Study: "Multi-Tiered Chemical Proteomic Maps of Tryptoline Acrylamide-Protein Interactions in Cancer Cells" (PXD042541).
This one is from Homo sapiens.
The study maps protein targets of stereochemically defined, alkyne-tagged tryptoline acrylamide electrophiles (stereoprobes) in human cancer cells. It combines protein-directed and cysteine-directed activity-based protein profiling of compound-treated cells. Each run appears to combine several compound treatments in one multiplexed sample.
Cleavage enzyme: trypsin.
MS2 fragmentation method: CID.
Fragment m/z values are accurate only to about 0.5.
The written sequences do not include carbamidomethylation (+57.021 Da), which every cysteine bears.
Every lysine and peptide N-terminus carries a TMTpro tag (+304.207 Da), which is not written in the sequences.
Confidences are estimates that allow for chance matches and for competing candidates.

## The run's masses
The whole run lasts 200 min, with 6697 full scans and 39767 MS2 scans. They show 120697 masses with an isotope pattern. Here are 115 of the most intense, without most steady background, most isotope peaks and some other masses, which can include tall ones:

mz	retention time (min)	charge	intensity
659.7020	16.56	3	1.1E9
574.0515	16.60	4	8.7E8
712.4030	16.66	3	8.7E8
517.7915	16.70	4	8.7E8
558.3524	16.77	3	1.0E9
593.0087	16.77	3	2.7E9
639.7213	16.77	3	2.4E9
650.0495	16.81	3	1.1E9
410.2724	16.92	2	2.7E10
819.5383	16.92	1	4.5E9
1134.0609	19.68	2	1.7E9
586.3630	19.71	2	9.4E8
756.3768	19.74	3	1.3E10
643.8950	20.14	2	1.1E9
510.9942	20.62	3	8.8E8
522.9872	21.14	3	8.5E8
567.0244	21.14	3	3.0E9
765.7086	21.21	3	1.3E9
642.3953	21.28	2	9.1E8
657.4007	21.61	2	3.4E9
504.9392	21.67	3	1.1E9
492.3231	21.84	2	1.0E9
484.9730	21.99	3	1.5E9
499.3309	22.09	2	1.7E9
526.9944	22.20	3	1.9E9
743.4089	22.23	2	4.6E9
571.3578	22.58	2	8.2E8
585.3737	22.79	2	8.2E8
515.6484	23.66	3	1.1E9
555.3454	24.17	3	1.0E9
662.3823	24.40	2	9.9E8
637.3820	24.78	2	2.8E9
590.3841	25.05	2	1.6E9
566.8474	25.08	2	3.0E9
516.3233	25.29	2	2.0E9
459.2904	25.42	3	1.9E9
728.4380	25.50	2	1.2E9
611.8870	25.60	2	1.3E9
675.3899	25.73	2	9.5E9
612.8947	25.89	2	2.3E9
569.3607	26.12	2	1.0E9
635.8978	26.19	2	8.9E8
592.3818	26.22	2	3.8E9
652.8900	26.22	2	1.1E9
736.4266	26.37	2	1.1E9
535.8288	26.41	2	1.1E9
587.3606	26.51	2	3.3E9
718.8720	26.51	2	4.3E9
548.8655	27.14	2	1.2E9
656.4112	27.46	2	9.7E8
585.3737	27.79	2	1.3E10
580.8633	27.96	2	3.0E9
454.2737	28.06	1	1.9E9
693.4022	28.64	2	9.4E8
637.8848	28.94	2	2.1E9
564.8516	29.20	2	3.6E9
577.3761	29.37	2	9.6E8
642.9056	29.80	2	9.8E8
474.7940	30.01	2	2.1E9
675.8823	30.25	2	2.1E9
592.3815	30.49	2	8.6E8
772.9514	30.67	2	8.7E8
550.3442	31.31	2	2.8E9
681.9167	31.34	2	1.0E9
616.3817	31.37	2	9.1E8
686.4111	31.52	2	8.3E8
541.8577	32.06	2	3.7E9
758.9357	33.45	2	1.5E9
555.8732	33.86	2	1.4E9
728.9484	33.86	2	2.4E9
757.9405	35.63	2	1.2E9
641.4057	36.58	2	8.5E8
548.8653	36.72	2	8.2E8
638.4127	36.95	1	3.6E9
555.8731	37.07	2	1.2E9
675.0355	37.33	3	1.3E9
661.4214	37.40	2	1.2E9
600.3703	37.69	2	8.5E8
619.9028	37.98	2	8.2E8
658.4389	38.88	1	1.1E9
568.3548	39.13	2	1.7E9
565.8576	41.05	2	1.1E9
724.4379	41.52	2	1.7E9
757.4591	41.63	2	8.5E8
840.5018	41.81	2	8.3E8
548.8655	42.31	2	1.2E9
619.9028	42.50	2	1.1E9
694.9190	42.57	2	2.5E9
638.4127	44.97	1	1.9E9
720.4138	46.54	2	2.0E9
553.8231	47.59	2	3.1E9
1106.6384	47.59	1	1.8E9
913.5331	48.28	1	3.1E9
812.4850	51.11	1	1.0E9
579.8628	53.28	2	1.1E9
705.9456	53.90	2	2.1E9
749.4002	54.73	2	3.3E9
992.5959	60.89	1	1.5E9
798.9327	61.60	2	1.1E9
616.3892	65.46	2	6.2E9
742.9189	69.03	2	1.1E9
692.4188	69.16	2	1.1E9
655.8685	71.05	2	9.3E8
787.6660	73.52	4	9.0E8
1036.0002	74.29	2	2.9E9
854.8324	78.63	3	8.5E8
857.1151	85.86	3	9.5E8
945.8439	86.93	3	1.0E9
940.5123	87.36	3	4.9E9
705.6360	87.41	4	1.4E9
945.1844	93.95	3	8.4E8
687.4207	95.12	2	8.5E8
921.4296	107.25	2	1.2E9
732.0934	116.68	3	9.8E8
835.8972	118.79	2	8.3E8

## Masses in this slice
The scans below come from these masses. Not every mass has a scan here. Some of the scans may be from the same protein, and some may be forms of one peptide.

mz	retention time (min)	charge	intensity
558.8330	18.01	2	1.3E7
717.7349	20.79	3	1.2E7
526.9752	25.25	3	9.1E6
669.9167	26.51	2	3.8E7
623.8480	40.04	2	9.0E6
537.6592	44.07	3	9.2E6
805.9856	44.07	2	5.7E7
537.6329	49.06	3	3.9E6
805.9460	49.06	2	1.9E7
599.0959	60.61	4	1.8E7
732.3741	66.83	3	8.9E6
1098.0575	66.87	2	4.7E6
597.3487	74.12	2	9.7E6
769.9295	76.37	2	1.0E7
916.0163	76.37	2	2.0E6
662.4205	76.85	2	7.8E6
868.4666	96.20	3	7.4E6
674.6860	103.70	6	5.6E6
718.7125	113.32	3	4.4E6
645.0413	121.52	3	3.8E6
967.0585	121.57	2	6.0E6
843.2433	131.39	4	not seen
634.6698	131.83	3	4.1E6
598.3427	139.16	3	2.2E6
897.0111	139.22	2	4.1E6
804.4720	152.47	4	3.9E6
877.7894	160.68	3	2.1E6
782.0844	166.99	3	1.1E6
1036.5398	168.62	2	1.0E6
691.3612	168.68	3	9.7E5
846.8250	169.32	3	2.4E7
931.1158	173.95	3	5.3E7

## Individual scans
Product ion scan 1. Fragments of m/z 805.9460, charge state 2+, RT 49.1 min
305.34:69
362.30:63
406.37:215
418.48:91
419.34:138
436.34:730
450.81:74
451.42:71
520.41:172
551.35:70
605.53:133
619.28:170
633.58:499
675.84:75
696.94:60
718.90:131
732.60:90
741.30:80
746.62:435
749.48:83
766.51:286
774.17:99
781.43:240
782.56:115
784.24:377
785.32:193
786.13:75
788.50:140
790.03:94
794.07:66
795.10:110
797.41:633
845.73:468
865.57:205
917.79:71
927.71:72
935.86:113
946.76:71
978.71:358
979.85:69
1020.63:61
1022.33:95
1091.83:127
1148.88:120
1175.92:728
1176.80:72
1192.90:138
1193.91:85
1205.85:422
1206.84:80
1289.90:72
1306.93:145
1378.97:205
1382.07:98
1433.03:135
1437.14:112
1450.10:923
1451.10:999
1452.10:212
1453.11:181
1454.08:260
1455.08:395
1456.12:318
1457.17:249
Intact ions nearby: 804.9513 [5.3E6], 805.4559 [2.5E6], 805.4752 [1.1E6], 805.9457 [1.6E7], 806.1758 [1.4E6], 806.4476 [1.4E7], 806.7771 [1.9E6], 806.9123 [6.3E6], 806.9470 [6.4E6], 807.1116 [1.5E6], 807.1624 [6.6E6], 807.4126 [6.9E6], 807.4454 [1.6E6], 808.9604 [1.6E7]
Proposed peptide: TGGIIVTNDNFR 0.99
Protein: NEDD4-binding protein 1 (N4BP1, O75113)
Peaks accounted for: 436.34 (y3) | 551.35 (y4) | 766.51 (y6) | 865.57 (y7) | 978.71 (y8) | 1091.83 (y9) | 1148.88 (y10) | 1205.85 (y11) | 406.37 (b1) | 520.41 (b3) | 633.58 (b4) | 746.62 (b5) | 845.73 (b6) | 946.76 (b7) | 1175.92 (b9) | 1289.90 (b10) | 305.34 (y2-NH3) | 419.34 (y3-NH3) | 749.48 (y6-NH3) | 605.53 (a4) | 797.41 (prec-H2O(2+)) | 979.85 (y8+i) | 1176.80 (b9+i) | 1206.84 (y11+i)

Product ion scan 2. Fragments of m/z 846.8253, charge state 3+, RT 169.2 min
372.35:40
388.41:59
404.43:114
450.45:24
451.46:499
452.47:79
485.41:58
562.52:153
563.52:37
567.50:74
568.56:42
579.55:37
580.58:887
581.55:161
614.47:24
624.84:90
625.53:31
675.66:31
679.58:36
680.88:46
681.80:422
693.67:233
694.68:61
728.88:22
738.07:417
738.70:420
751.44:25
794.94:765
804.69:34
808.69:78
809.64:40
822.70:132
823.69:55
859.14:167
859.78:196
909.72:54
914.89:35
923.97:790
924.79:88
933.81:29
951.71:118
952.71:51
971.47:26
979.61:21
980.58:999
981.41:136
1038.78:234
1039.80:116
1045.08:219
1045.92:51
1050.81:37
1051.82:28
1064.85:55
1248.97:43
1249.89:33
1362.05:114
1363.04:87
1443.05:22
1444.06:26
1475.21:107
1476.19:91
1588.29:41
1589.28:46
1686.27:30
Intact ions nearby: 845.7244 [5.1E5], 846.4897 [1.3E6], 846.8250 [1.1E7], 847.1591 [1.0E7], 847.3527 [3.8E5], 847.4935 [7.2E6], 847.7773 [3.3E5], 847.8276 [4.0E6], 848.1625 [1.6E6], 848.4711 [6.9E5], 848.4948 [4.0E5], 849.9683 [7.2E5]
Proposed peptide: VYGPSTEPLLLLEEIEK 0.99
Protein: NEDD4-binding protein 1 (N4BP1, O75113)
Peaks accounted for: 451.46 (y1) | 580.58 (y2) | 693.67 (y3) | 822.70 (y4) | 951.71 (y5) | 1064.85 (y6) | 751.44 (y10(2+)) | 404.43 (b1) | 567.50 (b2) | 808.69 (b5) | 1038.78 (b7) | 1248.97 (b9) | 624.84 (b9(2+)) | 1362.05 (b10) | 681.80 (b10(2+)) | 1475.21 (b11) | 738.07 (b11(2+)) | 794.94 (b12(2+)) | 859.14 (b13(2+)) | 923.97 (b14(2+)) | 562.52 (y2-H2O) | 675.66 (y3-H2O) | 804.69 (y4-H2O) | 933.81 (y5-H2O) | 914.89 (b14-H2O(2+)) | 452.47 (y1+i) | 581.55 (y2+i) | 694.68 (y3+i) | 809.64 (b5+i) | 823.69 (y4+i) | 952.71 (y5+i) | 1039.80 (b7+i) | 1249.89 (b9+i) | 1363.04 (b10+i) | 1476.19 (b11+i)

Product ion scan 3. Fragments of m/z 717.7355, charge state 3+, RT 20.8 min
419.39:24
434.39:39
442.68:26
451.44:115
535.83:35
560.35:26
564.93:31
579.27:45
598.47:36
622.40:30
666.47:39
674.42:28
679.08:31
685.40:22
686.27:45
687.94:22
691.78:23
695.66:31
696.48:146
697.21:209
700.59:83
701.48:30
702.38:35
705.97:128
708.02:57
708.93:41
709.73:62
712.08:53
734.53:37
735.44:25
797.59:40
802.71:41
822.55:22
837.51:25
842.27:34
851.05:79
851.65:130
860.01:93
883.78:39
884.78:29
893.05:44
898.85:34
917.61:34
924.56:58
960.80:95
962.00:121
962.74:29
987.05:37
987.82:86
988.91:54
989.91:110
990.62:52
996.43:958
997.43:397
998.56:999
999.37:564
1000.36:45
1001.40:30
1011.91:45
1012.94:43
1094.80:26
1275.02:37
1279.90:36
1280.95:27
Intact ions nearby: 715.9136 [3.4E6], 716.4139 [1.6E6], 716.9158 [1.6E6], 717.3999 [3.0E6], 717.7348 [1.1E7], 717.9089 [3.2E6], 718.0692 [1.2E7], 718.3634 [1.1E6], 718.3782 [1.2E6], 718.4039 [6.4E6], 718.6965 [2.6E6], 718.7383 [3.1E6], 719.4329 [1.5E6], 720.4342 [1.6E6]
Proposed peptide: ENGESSSSWKK 0.80
Protein: Calcium/calmodulin-dependent protein kinase type 1D (CAMK1D, Q8IU85), if the peptide is right
Peaks accounted for: 451.44 (y1) | 622.40 (y5(2+)) | 700.59 (y7-H2O(2+))

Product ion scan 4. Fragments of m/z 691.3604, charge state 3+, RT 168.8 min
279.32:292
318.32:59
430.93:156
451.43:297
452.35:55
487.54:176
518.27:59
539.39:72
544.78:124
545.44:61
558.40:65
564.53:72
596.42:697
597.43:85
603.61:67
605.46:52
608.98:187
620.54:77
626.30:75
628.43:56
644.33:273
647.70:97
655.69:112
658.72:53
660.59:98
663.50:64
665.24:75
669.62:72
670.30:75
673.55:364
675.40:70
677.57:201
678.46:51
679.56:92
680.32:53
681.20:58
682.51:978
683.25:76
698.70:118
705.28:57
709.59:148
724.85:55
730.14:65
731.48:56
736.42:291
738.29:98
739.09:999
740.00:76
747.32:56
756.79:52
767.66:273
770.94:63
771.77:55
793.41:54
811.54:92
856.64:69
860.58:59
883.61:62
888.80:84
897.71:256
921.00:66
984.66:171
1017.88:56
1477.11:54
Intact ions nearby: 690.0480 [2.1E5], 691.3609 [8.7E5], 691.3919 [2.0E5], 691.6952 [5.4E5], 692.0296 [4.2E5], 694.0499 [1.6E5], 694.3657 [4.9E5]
Proposed peptide: ANLQELDQFLGPYPY 0.90
Protein: Protein AAR2 homolog (AAR2, Q9Y312)
Peaks accounted for: 279.32 (y2) | 539.39 (y4) | 596.42 (y5) | 709.59 (y6) | 856.64 (y7) | 984.66 (y8) | 603.61 (b3) | 731.48 (b4) | 860.58 (b5) | 430.93 (b5(2+)) | 487.54 (b6(2+)) | 544.78 (b7(2+)) | 608.98 (b8(2+)) | 682.51 (b9(2+)) | 1477.11 (b10) | 739.09 (b10(2+)) | 767.66 (b11(2+)) | 897.71 (b13(2+)) | 673.55 (b9-H2O(2+)) | 730.14 (b10-H2O(2+)) | 888.80 (b13-H2O(2+)) | 597.43 (y5+i)

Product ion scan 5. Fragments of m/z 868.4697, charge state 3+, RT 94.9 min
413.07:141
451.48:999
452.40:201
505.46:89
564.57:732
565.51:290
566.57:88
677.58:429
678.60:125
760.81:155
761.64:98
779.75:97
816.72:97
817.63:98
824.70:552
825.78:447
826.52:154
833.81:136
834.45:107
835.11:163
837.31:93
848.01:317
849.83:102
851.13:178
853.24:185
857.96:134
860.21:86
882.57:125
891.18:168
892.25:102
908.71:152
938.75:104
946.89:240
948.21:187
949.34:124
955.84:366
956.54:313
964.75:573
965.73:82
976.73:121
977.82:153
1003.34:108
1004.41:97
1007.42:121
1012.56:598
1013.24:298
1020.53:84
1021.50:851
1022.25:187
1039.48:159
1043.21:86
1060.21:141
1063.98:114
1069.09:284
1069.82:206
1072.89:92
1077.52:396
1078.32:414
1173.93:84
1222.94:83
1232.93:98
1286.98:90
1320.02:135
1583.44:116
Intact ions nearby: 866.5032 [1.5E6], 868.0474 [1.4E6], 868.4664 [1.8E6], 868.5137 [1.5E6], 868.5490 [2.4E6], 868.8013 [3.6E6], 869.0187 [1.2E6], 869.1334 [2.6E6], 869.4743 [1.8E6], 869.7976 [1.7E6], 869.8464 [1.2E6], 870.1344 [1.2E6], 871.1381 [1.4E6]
Proposed peptide: no reliable match

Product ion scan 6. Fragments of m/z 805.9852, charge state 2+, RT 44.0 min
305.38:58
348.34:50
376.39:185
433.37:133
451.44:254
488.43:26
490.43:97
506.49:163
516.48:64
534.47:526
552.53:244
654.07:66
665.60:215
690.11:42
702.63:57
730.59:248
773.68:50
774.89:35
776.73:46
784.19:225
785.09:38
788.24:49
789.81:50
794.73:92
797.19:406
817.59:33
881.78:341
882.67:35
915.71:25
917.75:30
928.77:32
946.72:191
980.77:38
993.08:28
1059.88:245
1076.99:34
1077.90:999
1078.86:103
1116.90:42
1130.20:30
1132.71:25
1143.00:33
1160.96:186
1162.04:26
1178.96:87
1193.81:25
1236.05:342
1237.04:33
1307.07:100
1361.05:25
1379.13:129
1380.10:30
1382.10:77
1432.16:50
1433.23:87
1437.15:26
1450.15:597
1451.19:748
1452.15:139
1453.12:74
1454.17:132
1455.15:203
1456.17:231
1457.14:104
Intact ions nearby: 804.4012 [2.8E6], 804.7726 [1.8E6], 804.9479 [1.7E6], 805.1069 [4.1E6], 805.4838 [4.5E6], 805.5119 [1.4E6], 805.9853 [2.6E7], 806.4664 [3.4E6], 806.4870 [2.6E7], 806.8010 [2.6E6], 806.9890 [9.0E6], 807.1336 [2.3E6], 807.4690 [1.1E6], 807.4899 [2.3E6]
Proposed peptide: AGTPVSELTK 0.99
Protein: NEDD4-binding protein 1 (N4BP1, O75113)
Peaks accounted for: 451.44 (y1) | 552.53 (y2) | 665.60 (y3) | 794.73 (y4) | 881.78 (y5) | 980.77 (y6) | 1077.90 (y7) | 1178.96 (y8) | 1236.05 (y9) | 376.39 (b1) | 433.37 (b2) | 534.47 (b3) | 730.59 (b5) | 817.59 (b6) | 946.72 (b7) | 776.73 (y4-H2O) | 516.48 (b3-H2O) | 928.77 (b7-H2O) | 348.34 (a1) | 506.49 (a3) | 702.63 (a5) | 1132.71 (a9) | 1059.88 (b8 or y7-H2O) | 1160.96 (b9 or y8-H2O) | 797.19 (prec-H2O(2+)) | 882.67 (y5+i) | 1078.86 (y7+i) | 1237.04 (y9+i)

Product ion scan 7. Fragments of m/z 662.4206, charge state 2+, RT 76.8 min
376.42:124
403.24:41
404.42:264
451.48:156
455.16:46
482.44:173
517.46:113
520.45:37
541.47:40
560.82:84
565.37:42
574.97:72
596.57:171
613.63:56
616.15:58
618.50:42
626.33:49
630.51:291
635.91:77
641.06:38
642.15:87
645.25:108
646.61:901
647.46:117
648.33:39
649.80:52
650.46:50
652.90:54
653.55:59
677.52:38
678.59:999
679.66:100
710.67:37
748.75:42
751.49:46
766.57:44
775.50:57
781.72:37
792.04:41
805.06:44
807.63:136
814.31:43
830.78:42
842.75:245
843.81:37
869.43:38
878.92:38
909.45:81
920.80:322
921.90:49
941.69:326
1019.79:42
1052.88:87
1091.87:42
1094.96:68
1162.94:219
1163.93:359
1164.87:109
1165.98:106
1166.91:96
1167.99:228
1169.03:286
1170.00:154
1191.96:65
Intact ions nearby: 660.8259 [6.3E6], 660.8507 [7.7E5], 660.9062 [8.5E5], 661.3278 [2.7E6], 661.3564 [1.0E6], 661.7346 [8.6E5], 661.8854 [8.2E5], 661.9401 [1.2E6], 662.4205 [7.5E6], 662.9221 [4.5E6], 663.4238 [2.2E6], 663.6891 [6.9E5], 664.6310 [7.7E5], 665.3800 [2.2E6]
Proposed peptide: VLEPVPLPR 0.95
Protein: Coiled-coil domain-containing protein 88B (CCDC88B, A6NC98)
Peaks accounted for: 482.44 (y4) | 678.59 (y6) | 807.63 (y7) | 920.80 (y8) | 404.42 (b1) | 517.46 (b2) | 646.61 (b3) | 842.75 (b5) | 1052.88 (b7) | 376.42 (a1) | 618.50 (a3) | 653.55 (prec-H2O(2+)) | 647.46 (b3+i) | 679.66 (y6+i) | 843.81 (b5+i) | 921.90 (y8+i)

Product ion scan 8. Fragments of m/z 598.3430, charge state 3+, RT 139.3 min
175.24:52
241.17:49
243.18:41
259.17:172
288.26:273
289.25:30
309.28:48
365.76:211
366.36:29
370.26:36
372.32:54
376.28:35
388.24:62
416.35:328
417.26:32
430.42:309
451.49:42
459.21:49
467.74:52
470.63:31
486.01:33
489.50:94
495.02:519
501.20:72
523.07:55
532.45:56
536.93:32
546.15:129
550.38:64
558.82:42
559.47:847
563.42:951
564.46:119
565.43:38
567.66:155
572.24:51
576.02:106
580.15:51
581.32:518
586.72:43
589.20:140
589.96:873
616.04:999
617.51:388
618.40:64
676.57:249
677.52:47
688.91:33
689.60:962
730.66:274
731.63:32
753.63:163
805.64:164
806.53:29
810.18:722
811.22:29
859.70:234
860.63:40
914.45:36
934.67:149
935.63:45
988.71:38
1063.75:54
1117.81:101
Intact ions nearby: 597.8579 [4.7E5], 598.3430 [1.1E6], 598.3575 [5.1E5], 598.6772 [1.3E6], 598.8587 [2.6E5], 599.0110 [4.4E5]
Proposed peptide: ALQLEEELFQLR 0.99
Protein: Coiled-coil domain-containing protein 88B (CCDC88B, A6NC98)
Peaks accounted for: 175.24 (y1) | 288.26 (y2) | 416.35 (y3) | 563.42 (y4) | 676.57 (y5) | 805.64 (y6) | 934.67 (y7) | 1063.75 (y8) | 532.45 (y8(2+)) | 589.20 (y9(2+)) | 376.28 (b1) | 489.50 (b2) | 617.51 (b3) | 730.66 (b4) | 859.70 (b5) | 430.42 (b5(2+)) | 988.71 (b6) | 495.02 (b6(2+)) | 1117.81 (b7) | 559.47 (b7(2+)) | 616.04 (b8(2+)) | 689.60 (b9(2+)) | 753.63 (b10(2+)) | 810.18 (b11(2+)) | 486.01 (b6-H2O(2+)) | 417.26 (y3+i) | 564.46 (y4+i) | 618.40 (b3+i) | 677.52 (y5+i) | 731.63 (b4+i) | 806.53 (y6+i) | 860.63 (b5+i) | 935.63 (y7+i)

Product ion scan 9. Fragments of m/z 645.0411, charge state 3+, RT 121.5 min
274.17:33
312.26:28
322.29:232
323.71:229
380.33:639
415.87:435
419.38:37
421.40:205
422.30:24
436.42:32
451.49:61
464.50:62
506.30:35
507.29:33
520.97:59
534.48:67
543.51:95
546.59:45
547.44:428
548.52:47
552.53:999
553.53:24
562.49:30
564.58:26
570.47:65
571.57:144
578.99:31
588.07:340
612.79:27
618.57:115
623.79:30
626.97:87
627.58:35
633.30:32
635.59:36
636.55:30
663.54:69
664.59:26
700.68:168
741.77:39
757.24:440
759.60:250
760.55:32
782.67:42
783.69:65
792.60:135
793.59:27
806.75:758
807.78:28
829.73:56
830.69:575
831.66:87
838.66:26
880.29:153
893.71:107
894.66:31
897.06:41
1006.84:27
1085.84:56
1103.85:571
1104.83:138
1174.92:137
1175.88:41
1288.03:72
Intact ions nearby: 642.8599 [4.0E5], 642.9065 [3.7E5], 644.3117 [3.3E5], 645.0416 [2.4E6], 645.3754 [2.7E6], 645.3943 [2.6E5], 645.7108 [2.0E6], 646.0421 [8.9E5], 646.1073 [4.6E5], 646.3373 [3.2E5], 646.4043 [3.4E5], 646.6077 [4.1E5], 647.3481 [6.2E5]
Proposed peptide: NQVIAPLTEELVFR 0.99
Protein: CAAX prenyl protease 2 (RCE1, Q9Y256)
Peaks accounted for: 322.29 (y2) | 421.40 (y3) | 534.48 (y4) | 663.54 (y5) | 792.60 (y6) | 893.71 (y7) | 1006.84 (y8) | 1103.85 (y9) | 552.53 (y9(2+)) | 1174.92 (y10) | 588.07 (y10(2+)) | 1288.03 (y11) | 419.38 (b1) | 547.44 (b2) | 759.60 (b4) | 380.33 (b4(2+)) | 830.69 (b5) | 415.87 (b5(2+)) | 520.97 (b7(2+)) | 571.57 (b8(2+)) | 700.68 (b10(2+)) | 757.24 (b11(2+)) | 806.75 (b12(2+)) | 880.29 (b13(2+)) | 543.51 (y9-H2O(2+)) | 626.97 (b9-H2O(2+)) | 618.57 (a3) | 422.30 (y3+i) | 548.52 (b2+i) | 664.59 (y5+i) | 760.55 (b4+i) | 793.59 (y6+i) | 831.66 (b5+i) | 894.66 (y7+i) | 1104.83 (y9+i) | 1175.88 (y10+i)

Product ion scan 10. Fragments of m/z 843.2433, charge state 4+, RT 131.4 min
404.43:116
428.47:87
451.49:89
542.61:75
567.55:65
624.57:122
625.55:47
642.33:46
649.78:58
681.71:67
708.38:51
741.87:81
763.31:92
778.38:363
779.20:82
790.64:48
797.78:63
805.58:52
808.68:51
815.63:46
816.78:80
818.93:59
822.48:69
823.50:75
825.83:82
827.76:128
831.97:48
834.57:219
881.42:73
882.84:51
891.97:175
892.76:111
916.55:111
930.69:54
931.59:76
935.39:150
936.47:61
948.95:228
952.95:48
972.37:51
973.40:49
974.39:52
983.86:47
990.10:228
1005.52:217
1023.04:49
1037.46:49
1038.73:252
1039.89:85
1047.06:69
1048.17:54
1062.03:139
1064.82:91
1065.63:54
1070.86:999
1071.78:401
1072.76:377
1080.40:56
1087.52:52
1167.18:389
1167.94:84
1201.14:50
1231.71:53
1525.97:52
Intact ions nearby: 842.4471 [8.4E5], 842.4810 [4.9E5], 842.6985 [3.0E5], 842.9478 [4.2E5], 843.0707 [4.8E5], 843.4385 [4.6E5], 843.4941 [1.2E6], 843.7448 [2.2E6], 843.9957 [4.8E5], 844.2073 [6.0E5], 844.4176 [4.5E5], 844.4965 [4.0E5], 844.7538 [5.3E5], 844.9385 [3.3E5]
Relative to scan 2, this peptide measures about 831.49 Da heavier. Shared peaks include that scan's b1, b2, b5, b7 and b10(2+). Moved by the same mass, divided by the ion's charge: that scan's y10(2+) to 1167.18 (y14(2+) here).
Proposed peptide: VYGPSTEPLLLLEEIEKENKR 0.99
Protein: NEDD4-binding protein 1 (N4BP1, O75113)
Peaks accounted for: 763.31 (y7(2+)) | 827.76 (y8(2+)) | 948.95 (y10(2+)) | 1005.52 (y11(2+)) | 1062.03 (y12(2+)) | 1167.18 (y14(2+)) | 778.38 (y14(3+)) | 916.55 (y18(3+)) | 935.39 (y19(3+)) | 404.43 (b1) | 567.55 (b2) | 624.57 (b3) | 808.68 (b5) | 1038.73 (b7) | 681.71 (b10(2+)) | 790.64 (b5-H2O) | 625.55 (b3+i) | 1039.89 (b7+i)

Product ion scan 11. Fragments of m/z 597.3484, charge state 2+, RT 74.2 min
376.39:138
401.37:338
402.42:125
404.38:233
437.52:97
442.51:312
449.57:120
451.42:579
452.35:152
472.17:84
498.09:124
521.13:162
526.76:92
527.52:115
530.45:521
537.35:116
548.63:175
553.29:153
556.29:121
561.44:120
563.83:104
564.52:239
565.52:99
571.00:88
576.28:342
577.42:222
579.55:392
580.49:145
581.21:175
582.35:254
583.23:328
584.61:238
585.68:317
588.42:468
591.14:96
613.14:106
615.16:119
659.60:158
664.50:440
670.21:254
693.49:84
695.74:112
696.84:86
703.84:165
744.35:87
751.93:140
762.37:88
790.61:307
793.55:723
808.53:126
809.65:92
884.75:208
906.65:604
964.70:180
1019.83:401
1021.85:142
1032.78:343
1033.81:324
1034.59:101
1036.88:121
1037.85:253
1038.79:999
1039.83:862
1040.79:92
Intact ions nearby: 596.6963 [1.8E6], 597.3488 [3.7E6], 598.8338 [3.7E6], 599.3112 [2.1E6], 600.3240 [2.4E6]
Proposed peptide: VMEELLR 0.99
Protein: Maestro heat-like repeat-containing protein family member 1 (MROH1, Q8NDA8)
Peaks accounted for: 401.37 (y3) | 530.45 (y4) | 659.60 (y5) | 790.61 (y6) | 404.38 (b1) | 664.50 (b3) | 793.55 (b4) | 906.65 (b5) | 1019.83 (b6) | 376.39 (a1) | 588.42 (prec-H2O(2+)) | 402.42 (y3+i)

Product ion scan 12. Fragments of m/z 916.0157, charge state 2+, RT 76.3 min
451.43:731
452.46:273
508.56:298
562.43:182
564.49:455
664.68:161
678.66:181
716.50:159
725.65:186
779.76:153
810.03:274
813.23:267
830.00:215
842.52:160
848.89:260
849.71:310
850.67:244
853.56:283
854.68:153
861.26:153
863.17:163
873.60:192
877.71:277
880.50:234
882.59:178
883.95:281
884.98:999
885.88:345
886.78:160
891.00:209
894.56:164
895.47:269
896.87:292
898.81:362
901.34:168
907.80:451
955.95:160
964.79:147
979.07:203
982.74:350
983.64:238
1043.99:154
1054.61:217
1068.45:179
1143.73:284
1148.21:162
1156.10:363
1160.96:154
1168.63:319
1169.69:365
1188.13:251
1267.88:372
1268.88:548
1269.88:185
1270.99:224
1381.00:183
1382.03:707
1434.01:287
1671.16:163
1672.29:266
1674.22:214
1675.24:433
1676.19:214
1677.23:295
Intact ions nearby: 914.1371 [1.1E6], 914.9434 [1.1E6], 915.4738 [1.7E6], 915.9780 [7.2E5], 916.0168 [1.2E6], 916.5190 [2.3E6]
Proposed peptide: QEYQEWVIK 0.99
Protein: Ferry endosomal RAB5 effector complex subunit 3 (FERRY3, Q9NQ89)
Peaks accounted for: 451.43 (y1) | 564.49 (y2) | 849.71 (y4) | 562.43 (b2) | 853.56 (b4) | 982.74 (b5) | 1168.63 (b6) | 1267.88 (b7) | 452.46 (y1+i) | 854.68 (b4+i) | 983.64 (b5+i)

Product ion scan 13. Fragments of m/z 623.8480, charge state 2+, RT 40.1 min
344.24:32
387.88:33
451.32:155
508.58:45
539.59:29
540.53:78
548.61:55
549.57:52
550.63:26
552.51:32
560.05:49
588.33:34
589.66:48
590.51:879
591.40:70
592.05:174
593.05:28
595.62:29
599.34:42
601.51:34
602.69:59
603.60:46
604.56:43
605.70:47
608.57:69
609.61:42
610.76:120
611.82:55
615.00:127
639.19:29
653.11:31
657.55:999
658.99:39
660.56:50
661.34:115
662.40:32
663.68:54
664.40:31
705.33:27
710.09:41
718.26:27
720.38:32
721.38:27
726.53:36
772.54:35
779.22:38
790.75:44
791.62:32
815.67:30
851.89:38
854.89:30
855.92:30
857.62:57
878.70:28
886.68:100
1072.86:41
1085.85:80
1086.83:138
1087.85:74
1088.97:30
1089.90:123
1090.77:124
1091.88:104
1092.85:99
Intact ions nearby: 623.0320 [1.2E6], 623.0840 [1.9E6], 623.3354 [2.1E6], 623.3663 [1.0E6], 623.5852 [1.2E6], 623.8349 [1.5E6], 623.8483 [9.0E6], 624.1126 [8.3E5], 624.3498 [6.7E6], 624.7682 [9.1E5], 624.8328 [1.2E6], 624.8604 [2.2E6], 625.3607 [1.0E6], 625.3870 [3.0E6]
Proposed peptide: no confident match

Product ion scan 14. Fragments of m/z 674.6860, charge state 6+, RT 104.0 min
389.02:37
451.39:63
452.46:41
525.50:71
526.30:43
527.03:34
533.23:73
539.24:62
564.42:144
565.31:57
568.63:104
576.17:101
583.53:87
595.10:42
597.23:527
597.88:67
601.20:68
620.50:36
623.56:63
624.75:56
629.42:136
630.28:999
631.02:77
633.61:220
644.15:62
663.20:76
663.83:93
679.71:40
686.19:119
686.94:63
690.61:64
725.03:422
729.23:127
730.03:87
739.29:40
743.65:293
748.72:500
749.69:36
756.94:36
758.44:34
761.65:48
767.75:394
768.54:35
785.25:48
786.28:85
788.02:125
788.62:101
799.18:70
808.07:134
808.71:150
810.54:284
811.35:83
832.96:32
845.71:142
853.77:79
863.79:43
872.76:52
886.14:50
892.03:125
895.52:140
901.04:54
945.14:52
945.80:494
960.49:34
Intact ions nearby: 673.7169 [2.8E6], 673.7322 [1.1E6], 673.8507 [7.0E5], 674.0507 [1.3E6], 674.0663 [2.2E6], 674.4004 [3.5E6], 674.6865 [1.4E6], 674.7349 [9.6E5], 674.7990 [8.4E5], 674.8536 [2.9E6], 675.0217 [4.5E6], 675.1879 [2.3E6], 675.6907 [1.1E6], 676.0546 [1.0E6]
Proposed peptide: SKDILVDLGHLEGADAGEEDLEQQFHYHLR 0.95
Protein: Mid1-interacting protein 1 (MID1IP1, Q9NPA3)
Peaks accounted for: 629.42 (y9(2+)) | 743.65 (y11(2+)) | 808.07 (y12(2+)) | 583.53 (b5(2+)) | 725.03 (b15(3+)) | 767.75 (b17(3+)) | 748.72 (b16(3+) or y19(3+))

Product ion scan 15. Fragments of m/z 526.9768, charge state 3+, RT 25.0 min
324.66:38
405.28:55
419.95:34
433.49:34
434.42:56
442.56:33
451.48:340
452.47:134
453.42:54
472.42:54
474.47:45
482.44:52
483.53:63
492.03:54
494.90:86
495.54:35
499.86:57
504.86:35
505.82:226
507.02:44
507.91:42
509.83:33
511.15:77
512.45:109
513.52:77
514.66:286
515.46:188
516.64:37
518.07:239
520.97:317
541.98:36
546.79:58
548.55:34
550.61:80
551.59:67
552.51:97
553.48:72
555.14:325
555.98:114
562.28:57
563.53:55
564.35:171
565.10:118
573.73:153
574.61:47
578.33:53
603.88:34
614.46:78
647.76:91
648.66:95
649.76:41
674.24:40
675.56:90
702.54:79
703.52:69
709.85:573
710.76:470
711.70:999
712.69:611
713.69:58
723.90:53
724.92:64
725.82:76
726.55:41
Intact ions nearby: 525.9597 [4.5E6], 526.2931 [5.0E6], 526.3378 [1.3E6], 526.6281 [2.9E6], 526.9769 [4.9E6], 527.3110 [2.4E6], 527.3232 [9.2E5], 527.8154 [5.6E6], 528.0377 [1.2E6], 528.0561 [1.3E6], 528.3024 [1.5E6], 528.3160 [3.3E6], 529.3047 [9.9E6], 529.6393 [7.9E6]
Proposed peptide: EREFVYK 0.90
Protein: Ferry endosomal RAB5 effector complex subunit 3 (FERRY3, Q9NQ89)
Peaks accounted for: 451.48 (y1) | 614.46 (y2) | 573.73 (y6(2+)) | 565.10 (b6(2+)) | 520.97 (prec-H2O(3+)) | 452.47 (y1+i)

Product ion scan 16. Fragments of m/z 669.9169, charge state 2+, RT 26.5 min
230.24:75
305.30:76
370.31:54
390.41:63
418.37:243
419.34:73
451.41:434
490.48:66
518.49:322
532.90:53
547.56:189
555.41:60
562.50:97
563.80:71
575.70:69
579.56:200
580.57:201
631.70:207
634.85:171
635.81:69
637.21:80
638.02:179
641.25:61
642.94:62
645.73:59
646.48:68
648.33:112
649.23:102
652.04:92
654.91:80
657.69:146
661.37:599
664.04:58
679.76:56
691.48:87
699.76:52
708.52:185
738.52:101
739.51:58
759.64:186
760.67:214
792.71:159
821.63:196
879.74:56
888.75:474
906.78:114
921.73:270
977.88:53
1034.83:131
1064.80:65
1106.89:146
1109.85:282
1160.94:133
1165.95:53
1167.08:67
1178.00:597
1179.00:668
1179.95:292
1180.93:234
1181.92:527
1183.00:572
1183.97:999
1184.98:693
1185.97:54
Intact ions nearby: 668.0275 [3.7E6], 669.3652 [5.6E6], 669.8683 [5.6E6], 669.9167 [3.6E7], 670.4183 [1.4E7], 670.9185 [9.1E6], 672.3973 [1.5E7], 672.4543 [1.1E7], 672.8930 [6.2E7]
Proposed peptide: GGVLQEK 0.99
Protein: Maestro heat-like repeat-containing protein family member 1 (MROH1, Q8NDA8)
Peaks accounted for: 451.41 (y1) | 580.57 (y2) | 708.52 (y3) | 821.63 (y4) | 977.88 (y6) | 518.49 (b3) | 631.70 (b4) | 759.64 (b5) | 888.75 (b6) | 562.50 (y2-H2O) | 691.48 (y3-NH3) | 490.48 (a3) | 661.37 (prec-H2O(2+))

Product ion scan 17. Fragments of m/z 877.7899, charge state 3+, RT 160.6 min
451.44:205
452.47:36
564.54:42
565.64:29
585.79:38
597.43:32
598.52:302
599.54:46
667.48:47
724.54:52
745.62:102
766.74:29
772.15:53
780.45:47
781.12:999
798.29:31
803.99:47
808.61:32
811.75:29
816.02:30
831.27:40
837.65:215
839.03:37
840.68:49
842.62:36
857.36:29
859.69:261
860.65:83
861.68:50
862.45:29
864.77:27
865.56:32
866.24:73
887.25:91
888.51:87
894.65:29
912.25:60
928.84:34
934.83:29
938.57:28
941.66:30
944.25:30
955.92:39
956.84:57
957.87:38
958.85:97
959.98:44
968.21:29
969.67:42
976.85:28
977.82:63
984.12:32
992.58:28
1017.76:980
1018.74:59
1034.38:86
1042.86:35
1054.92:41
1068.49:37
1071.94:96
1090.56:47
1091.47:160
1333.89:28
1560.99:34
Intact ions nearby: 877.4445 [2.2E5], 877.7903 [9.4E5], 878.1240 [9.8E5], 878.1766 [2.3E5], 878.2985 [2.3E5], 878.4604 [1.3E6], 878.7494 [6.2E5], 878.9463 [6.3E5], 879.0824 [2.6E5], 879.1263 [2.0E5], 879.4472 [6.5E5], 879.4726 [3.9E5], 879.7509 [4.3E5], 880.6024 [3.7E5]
Proposed peptide: ETTEEM(+15.99)EYNILVNFFK 0.99
Protein: NEDD4-binding protein 1 (N4BP1, O75113)
Peaks accounted for: 451.44 (y1) | 598.52 (y2) | 745.62 (y3) | 859.69 (y4) | 958.85 (y5) | 1071.94 (y6) | 894.65 (b5) | 667.48 (b8(2+)) | 724.54 (b9(2+)) | 1560.99 (b10) | 781.12 (b10(2+)) | 837.65 (b11(2+)) | 887.25 (b12(2+)) | 944.25 (b13(2+)) | 1017.76 (b14(2+)) | 1091.47 (b15(2+)) | 842.62 (y4-NH3) | 941.66 (y5-NH3) | 452.47 (y1+i) | 599.54 (y2+i) | 860.65 (y4+i) | 959.98 (y5+i)

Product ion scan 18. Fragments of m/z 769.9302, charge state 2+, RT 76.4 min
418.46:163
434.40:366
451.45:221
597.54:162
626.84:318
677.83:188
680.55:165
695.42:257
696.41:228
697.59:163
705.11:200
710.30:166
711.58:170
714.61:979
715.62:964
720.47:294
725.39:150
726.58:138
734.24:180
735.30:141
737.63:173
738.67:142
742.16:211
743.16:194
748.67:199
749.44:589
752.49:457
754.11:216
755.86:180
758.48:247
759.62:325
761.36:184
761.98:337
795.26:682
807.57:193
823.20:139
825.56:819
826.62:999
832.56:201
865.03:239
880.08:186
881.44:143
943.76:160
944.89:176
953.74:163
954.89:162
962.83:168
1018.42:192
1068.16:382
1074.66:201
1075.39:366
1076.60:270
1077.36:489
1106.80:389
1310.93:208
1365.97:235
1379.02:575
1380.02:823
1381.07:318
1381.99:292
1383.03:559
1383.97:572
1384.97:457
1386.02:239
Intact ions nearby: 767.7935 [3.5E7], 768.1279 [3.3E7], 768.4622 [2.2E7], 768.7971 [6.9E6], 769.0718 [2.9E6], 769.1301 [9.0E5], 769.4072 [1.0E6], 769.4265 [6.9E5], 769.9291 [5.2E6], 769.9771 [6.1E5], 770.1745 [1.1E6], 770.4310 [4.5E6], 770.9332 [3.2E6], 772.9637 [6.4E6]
Proposed peptide: EYLDQLNALR 0.90
Protein: Coiled-coil domain-containing protein 88B (CCDC88B, A6NC98)
Peaks accounted for: 714.61 (y6) | 434.40 (b1) | 597.54 (b2) | 710.30 (b3) | 825.56 (b4) | 953.74 (b5) | 807.57 (b4-H2O) | 761.36 (prec-H2O(2+))

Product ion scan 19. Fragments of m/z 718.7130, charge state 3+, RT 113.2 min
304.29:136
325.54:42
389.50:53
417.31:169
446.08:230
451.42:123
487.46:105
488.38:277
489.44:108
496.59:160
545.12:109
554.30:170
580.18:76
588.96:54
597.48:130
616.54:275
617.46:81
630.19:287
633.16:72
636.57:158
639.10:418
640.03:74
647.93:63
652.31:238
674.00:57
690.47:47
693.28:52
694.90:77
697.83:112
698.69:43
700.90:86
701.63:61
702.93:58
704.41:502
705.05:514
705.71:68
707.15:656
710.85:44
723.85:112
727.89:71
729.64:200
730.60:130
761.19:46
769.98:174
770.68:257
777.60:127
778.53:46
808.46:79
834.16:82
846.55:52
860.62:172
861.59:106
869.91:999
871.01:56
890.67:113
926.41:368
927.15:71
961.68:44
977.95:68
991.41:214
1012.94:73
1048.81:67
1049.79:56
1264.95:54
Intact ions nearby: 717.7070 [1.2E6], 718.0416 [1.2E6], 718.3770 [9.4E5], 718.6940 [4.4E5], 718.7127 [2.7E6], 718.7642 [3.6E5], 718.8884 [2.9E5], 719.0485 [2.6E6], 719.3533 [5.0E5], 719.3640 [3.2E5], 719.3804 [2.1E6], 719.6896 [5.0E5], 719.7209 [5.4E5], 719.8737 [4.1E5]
Proposed peptide: ALCQITDSTMLQAIER 0.99
Protein: Coatomer subunit gamma-1 (COPG1, Q9Y678)
Peaks accounted for: 304.29 (y2) | 417.31 (y3) | 488.38 (y4) | 616.54 (y5) | 729.64 (y6) | 860.62 (y7) | 961.68 (y8) | 1048.81 (y9) | 633.16 (y11(2+)) | 777.60 (b4) | 890.67 (b5) | 446.08 (b5(2+)) | 496.59 (b6(2+)) | 597.48 (b8(2+)) | 647.93 (b9(2+)) | 769.98 (b11(2+)) | 869.91 (b13(2+)) | 926.41 (b14(2+)) | 639.10 (b9-H2O(2+)) | 704.41 (b10-H2O(2+)) | 761.19 (b11-H2O(2+)) | 617.46 (y5+i) | 778.53 (b4+i) | 861.59 (y7+i) | 1049.79 (y9+i)

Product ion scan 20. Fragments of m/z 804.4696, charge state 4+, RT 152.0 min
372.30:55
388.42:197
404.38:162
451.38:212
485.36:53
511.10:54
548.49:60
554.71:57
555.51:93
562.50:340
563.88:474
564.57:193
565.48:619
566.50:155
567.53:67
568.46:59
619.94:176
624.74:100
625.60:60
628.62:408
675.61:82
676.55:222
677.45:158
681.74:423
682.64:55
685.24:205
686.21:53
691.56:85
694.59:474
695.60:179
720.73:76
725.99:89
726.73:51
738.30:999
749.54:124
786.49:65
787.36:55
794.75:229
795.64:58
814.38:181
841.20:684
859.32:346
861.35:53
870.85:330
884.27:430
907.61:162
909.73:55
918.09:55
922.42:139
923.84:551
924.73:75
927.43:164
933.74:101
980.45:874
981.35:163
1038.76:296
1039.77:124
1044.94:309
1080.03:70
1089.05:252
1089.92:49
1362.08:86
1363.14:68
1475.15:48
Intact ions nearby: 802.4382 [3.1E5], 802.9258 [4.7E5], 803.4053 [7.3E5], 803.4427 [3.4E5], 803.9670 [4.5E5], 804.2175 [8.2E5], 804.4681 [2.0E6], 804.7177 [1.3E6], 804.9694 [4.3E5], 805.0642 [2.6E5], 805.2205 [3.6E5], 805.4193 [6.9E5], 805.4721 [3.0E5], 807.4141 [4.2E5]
Proposed peptide: VYGPSTEPLLLLEEIEKENK via the M+1 peak 0.98
Protein: NEDD4-binding protein 1 (N4BP1, O75113)
Peaks accounted for: 451.38 (y1) | 565.48 (y2) | 694.59 (y3) | 563.88 (y4(2+)) | 628.62 (y5(2+)) | 685.24 (y6(2+)) | 749.54 (y7(2+)) | 814.38 (y8(2+)) | 870.85 (y9(2+)) | 927.43 (y10(2+)) | 1089.05 (y13(2+)) | 404.38 (b1) | 909.73 (b6) | 1038.76 (b7) | 1362.08 (b10) | 681.74 (b10(2+)) | 1475.15 (b11) | 738.30 (b11(2+)) | 794.75 (b12(2+)) | 859.32 (b13(2+)) | 923.84 (b14(2+)) | 980.45 (b15(2+)) | 1044.94 (b16(2+)) | 548.49 (y2-NH3) | 676.55 (y3-H2O) | 918.09 (y10-H2O(2+)) | 566.50 (y2+i) | 695.60 (y3+i) | 1039.77 (b7+i) | 1363.14 (b10+i)

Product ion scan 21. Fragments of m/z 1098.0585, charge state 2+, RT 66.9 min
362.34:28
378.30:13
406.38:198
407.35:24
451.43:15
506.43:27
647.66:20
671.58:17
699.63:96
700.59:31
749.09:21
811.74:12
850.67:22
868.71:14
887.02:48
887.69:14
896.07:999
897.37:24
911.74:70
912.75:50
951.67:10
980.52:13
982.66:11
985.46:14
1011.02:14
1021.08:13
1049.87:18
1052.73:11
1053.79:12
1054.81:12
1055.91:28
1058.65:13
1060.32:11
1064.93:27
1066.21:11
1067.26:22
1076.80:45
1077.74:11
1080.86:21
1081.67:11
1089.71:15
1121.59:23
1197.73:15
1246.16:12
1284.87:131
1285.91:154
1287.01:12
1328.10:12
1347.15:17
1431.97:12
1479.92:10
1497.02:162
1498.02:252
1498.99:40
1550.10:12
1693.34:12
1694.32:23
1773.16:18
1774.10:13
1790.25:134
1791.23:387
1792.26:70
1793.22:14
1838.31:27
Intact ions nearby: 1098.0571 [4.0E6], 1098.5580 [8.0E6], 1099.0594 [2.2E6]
Proposed peptide: TPPVPDSGSANGSFFAPSR 0.99
Protein: Mid1-interacting protein 1 (MID1IP1, Q9NPA3)
Peaks accounted for: 1284.87 (y13) | 1497.02 (y15) | 749.09 (y15(2+)) | 1790.25 (y18) | 406.38 (b1) | 699.63 (b4) | 911.74 (b6) | 1055.91 (b8) | 850.67 (y8-H2O) | 407.35 (b1+i) | 912.75 (b6+i)

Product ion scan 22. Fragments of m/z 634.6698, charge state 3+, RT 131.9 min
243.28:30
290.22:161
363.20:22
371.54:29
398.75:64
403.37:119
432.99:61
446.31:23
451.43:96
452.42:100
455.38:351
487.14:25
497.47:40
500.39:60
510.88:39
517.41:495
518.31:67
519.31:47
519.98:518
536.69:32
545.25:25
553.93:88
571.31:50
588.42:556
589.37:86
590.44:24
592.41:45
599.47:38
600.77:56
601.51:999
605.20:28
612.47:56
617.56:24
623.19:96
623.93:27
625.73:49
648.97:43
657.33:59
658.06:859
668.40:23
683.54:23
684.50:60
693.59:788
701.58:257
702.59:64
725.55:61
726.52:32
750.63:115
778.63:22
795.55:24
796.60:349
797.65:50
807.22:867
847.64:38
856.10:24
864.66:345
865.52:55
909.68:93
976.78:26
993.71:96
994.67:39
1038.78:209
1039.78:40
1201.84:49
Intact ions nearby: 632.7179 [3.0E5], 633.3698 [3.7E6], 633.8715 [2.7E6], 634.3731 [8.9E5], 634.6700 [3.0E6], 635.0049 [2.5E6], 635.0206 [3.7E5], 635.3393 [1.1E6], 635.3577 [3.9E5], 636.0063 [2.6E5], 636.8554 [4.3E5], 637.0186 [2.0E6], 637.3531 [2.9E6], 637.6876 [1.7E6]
Proposed peptide: FSEGALEYLANLDR 0.99
Protein: Maestro heat-like repeat-containing protein family member 1 (MROH1, Q8NDA8)
Peaks accounted for: 290.22 (y2) | 403.37 (y3) | 517.41 (y4) | 588.42 (y5) | 701.58 (y6) | 432.99 (y7(2+)) | 993.71 (y8) | 497.47 (y8(2+)) | 553.93 (y9(2+)) | 452.42 (b1) | 725.55 (b4) | 796.60 (b5) | 909.68 (b6) | 455.38 (b6(2+)) | 1038.78 (b7) | 519.98 (b7(2+)) | 1201.84 (b8) | 601.51 (b8(2+)) | 658.06 (b9(2+)) | 693.59 (b10(2+)) | 750.63 (b11(2+)) | 807.22 (b12(2+)) | 500.39 (y4-NH3) | 683.54 (y6-H2O) | 847.64 (y7-NH3) | 778.63 (b5-H2O) | 648.97 (b9-H2O(2+)) | 864.66 (y7 or b13(2+)) | 518.31 (y4+i) | 589.37 (y5+i) | 702.59 (y6+i) | 726.52 (b4+i) | 797.65 (b5+i) | 994.67 (y8+i) | 1039.78 (b7+i)

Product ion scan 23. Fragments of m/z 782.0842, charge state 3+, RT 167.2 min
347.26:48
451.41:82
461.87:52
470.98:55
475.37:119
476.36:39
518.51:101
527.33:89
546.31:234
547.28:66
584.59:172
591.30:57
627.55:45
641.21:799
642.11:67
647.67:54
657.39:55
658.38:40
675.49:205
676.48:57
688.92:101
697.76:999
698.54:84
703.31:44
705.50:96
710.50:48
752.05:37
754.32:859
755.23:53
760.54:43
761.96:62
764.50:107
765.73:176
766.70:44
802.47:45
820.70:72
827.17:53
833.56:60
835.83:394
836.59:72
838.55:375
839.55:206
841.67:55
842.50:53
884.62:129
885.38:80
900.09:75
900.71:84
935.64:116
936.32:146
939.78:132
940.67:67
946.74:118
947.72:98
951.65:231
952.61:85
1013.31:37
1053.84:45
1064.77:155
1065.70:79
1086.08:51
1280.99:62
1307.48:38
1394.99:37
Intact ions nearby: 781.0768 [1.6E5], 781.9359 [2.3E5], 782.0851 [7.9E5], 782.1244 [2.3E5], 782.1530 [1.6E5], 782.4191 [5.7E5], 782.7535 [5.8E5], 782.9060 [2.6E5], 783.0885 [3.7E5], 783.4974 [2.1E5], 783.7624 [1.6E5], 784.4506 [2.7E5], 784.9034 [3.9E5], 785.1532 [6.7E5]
Proposed peptide: IYEETLNILLYEAQDGR 0.99
Protein: BTB/POZ domain-containing adapter for CUL3-mediated RhoA degradation protein 3 (KCTD10, Q9H3F6)
Peaks accounted for: 347.26 (y3) | 475.37 (y4) | 546.31 (y5) | 675.49 (y6) | 838.55 (y7) | 951.65 (y8) | 1064.77 (y9) | 703.31 (y12(2+)) | 710.50 (b3) | 940.67 (b5) | 1053.84 (b6) | 584.59 (b7(2+)) | 1280.99 (b8) | 641.21 (b8(2+)) | 697.76 (b9(2+)) | 754.32 (b10(2+)) | 835.83 (b11(2+)) | 900.09 (b12(2+)) | 935.64 (b13(2+)) | 657.39 (y6-H2O) | 547.28 (y5+i) | 676.48 (y6+i) | 952.61 (y8+i) | 1065.70 (y9+i)

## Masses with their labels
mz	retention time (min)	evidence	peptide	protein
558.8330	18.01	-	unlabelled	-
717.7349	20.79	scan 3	ENGESSSSWKK (uncertain)	CAMK1D, if the peptide is right
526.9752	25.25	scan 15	EREFVYK	FERRY3
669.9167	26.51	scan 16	GGVLQEK	MROH1
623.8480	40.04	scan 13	unlabelled	-
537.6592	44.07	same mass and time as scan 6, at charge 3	AGTPVSELTK	N4BP1
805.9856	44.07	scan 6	AGTPVSELTK	N4BP1
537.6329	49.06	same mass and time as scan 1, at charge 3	TGGIIVTNDNFR	N4BP1
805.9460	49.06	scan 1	TGGIIVTNDNFR	N4BP1
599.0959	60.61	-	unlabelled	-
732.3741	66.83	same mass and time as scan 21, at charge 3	TPPVPDSGSANGSFFAPSR	MID1IP1
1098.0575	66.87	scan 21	TPPVPDSGSANGSFFAPSR	MID1IP1
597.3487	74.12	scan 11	VMEELLR	MROH1
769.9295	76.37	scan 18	EYLDQLNALR	CCDC88B
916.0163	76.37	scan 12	QEYQEWVIK	FERRY3
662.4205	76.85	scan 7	VLEPVPLPR	CCDC88B
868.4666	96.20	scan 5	unlabelled	-
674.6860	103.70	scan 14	SKDILVDLGHLEGADAGEEDLEQQFHYHLR	MID1IP1
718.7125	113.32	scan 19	ALCQITDSTMLQAIER	COPG1
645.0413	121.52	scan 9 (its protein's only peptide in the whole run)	NQVIAPLTEELVFR	RCE1 (rests on one peptide)
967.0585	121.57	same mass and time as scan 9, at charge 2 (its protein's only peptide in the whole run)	NQVIAPLTEELVFR	RCE1 (rests on one peptide)
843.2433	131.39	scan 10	VYGPSTEPLLLLEEIEKENKR	N4BP1
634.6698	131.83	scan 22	FSEGALEYLANLDR	MROH1
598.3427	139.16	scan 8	ALQLEEELFQLR	CCDC88B
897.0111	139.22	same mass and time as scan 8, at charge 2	ALQLEEELFQLR	CCDC88B
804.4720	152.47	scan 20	VYGPSTEPLLLLEEIEKENK via the M+1 peak	N4BP1
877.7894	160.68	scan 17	ETTEEM(+15.99)EYNILVNFFK	N4BP1
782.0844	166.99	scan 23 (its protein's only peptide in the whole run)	IYEETLNILLYEAQDGR	KCTD10 (rests on one peptide)
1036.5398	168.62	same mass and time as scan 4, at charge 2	ANLQELDQFLGPYPY	AAR2
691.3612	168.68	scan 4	ANLQELDQFLGPYPY	AAR2
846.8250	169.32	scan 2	VYGPSTEPLLLLEEIEK	N4BP1
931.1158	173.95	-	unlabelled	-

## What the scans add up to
- Scans 1, 2, 6, 10, 17 and 20: 6 peptides of NEDD4-binding protein 1 (N4BP1, O75113). These scans cover residues 240-249, 340-355, 370-390 and 715-726 of its 896 residues.
- Scans 7, 8 and 18: 3 peptides of Coiled-coil domain-containing protein 88B (CCDC88B, A6NC98). These scans cover residues 945-956, 1276-1285 and 1301-1309 of its 1476 residues.
- Scans 11, 16 and 22: 3 peptides of Maestro heat-like repeat-containing protein family member 1 (MROH1, Q8NDA8). These scans cover residues 125-131, 192-205 and 1085-1091 of its 1641 residues.
- Scans 12 and 15: 2 peptides of Ferry endosomal RAB5 effector complex subunit 3 (FERRY3, Q9NQ89). These scans cover residues 12-18 and 221-229 of its 552 residues.
- Scans 14 and 21: 2 peptides of Mid1-interacting protein 1 (MID1IP1, Q9NPA3). These scans cover residues 67-85 and 123-152 of its 183 residues.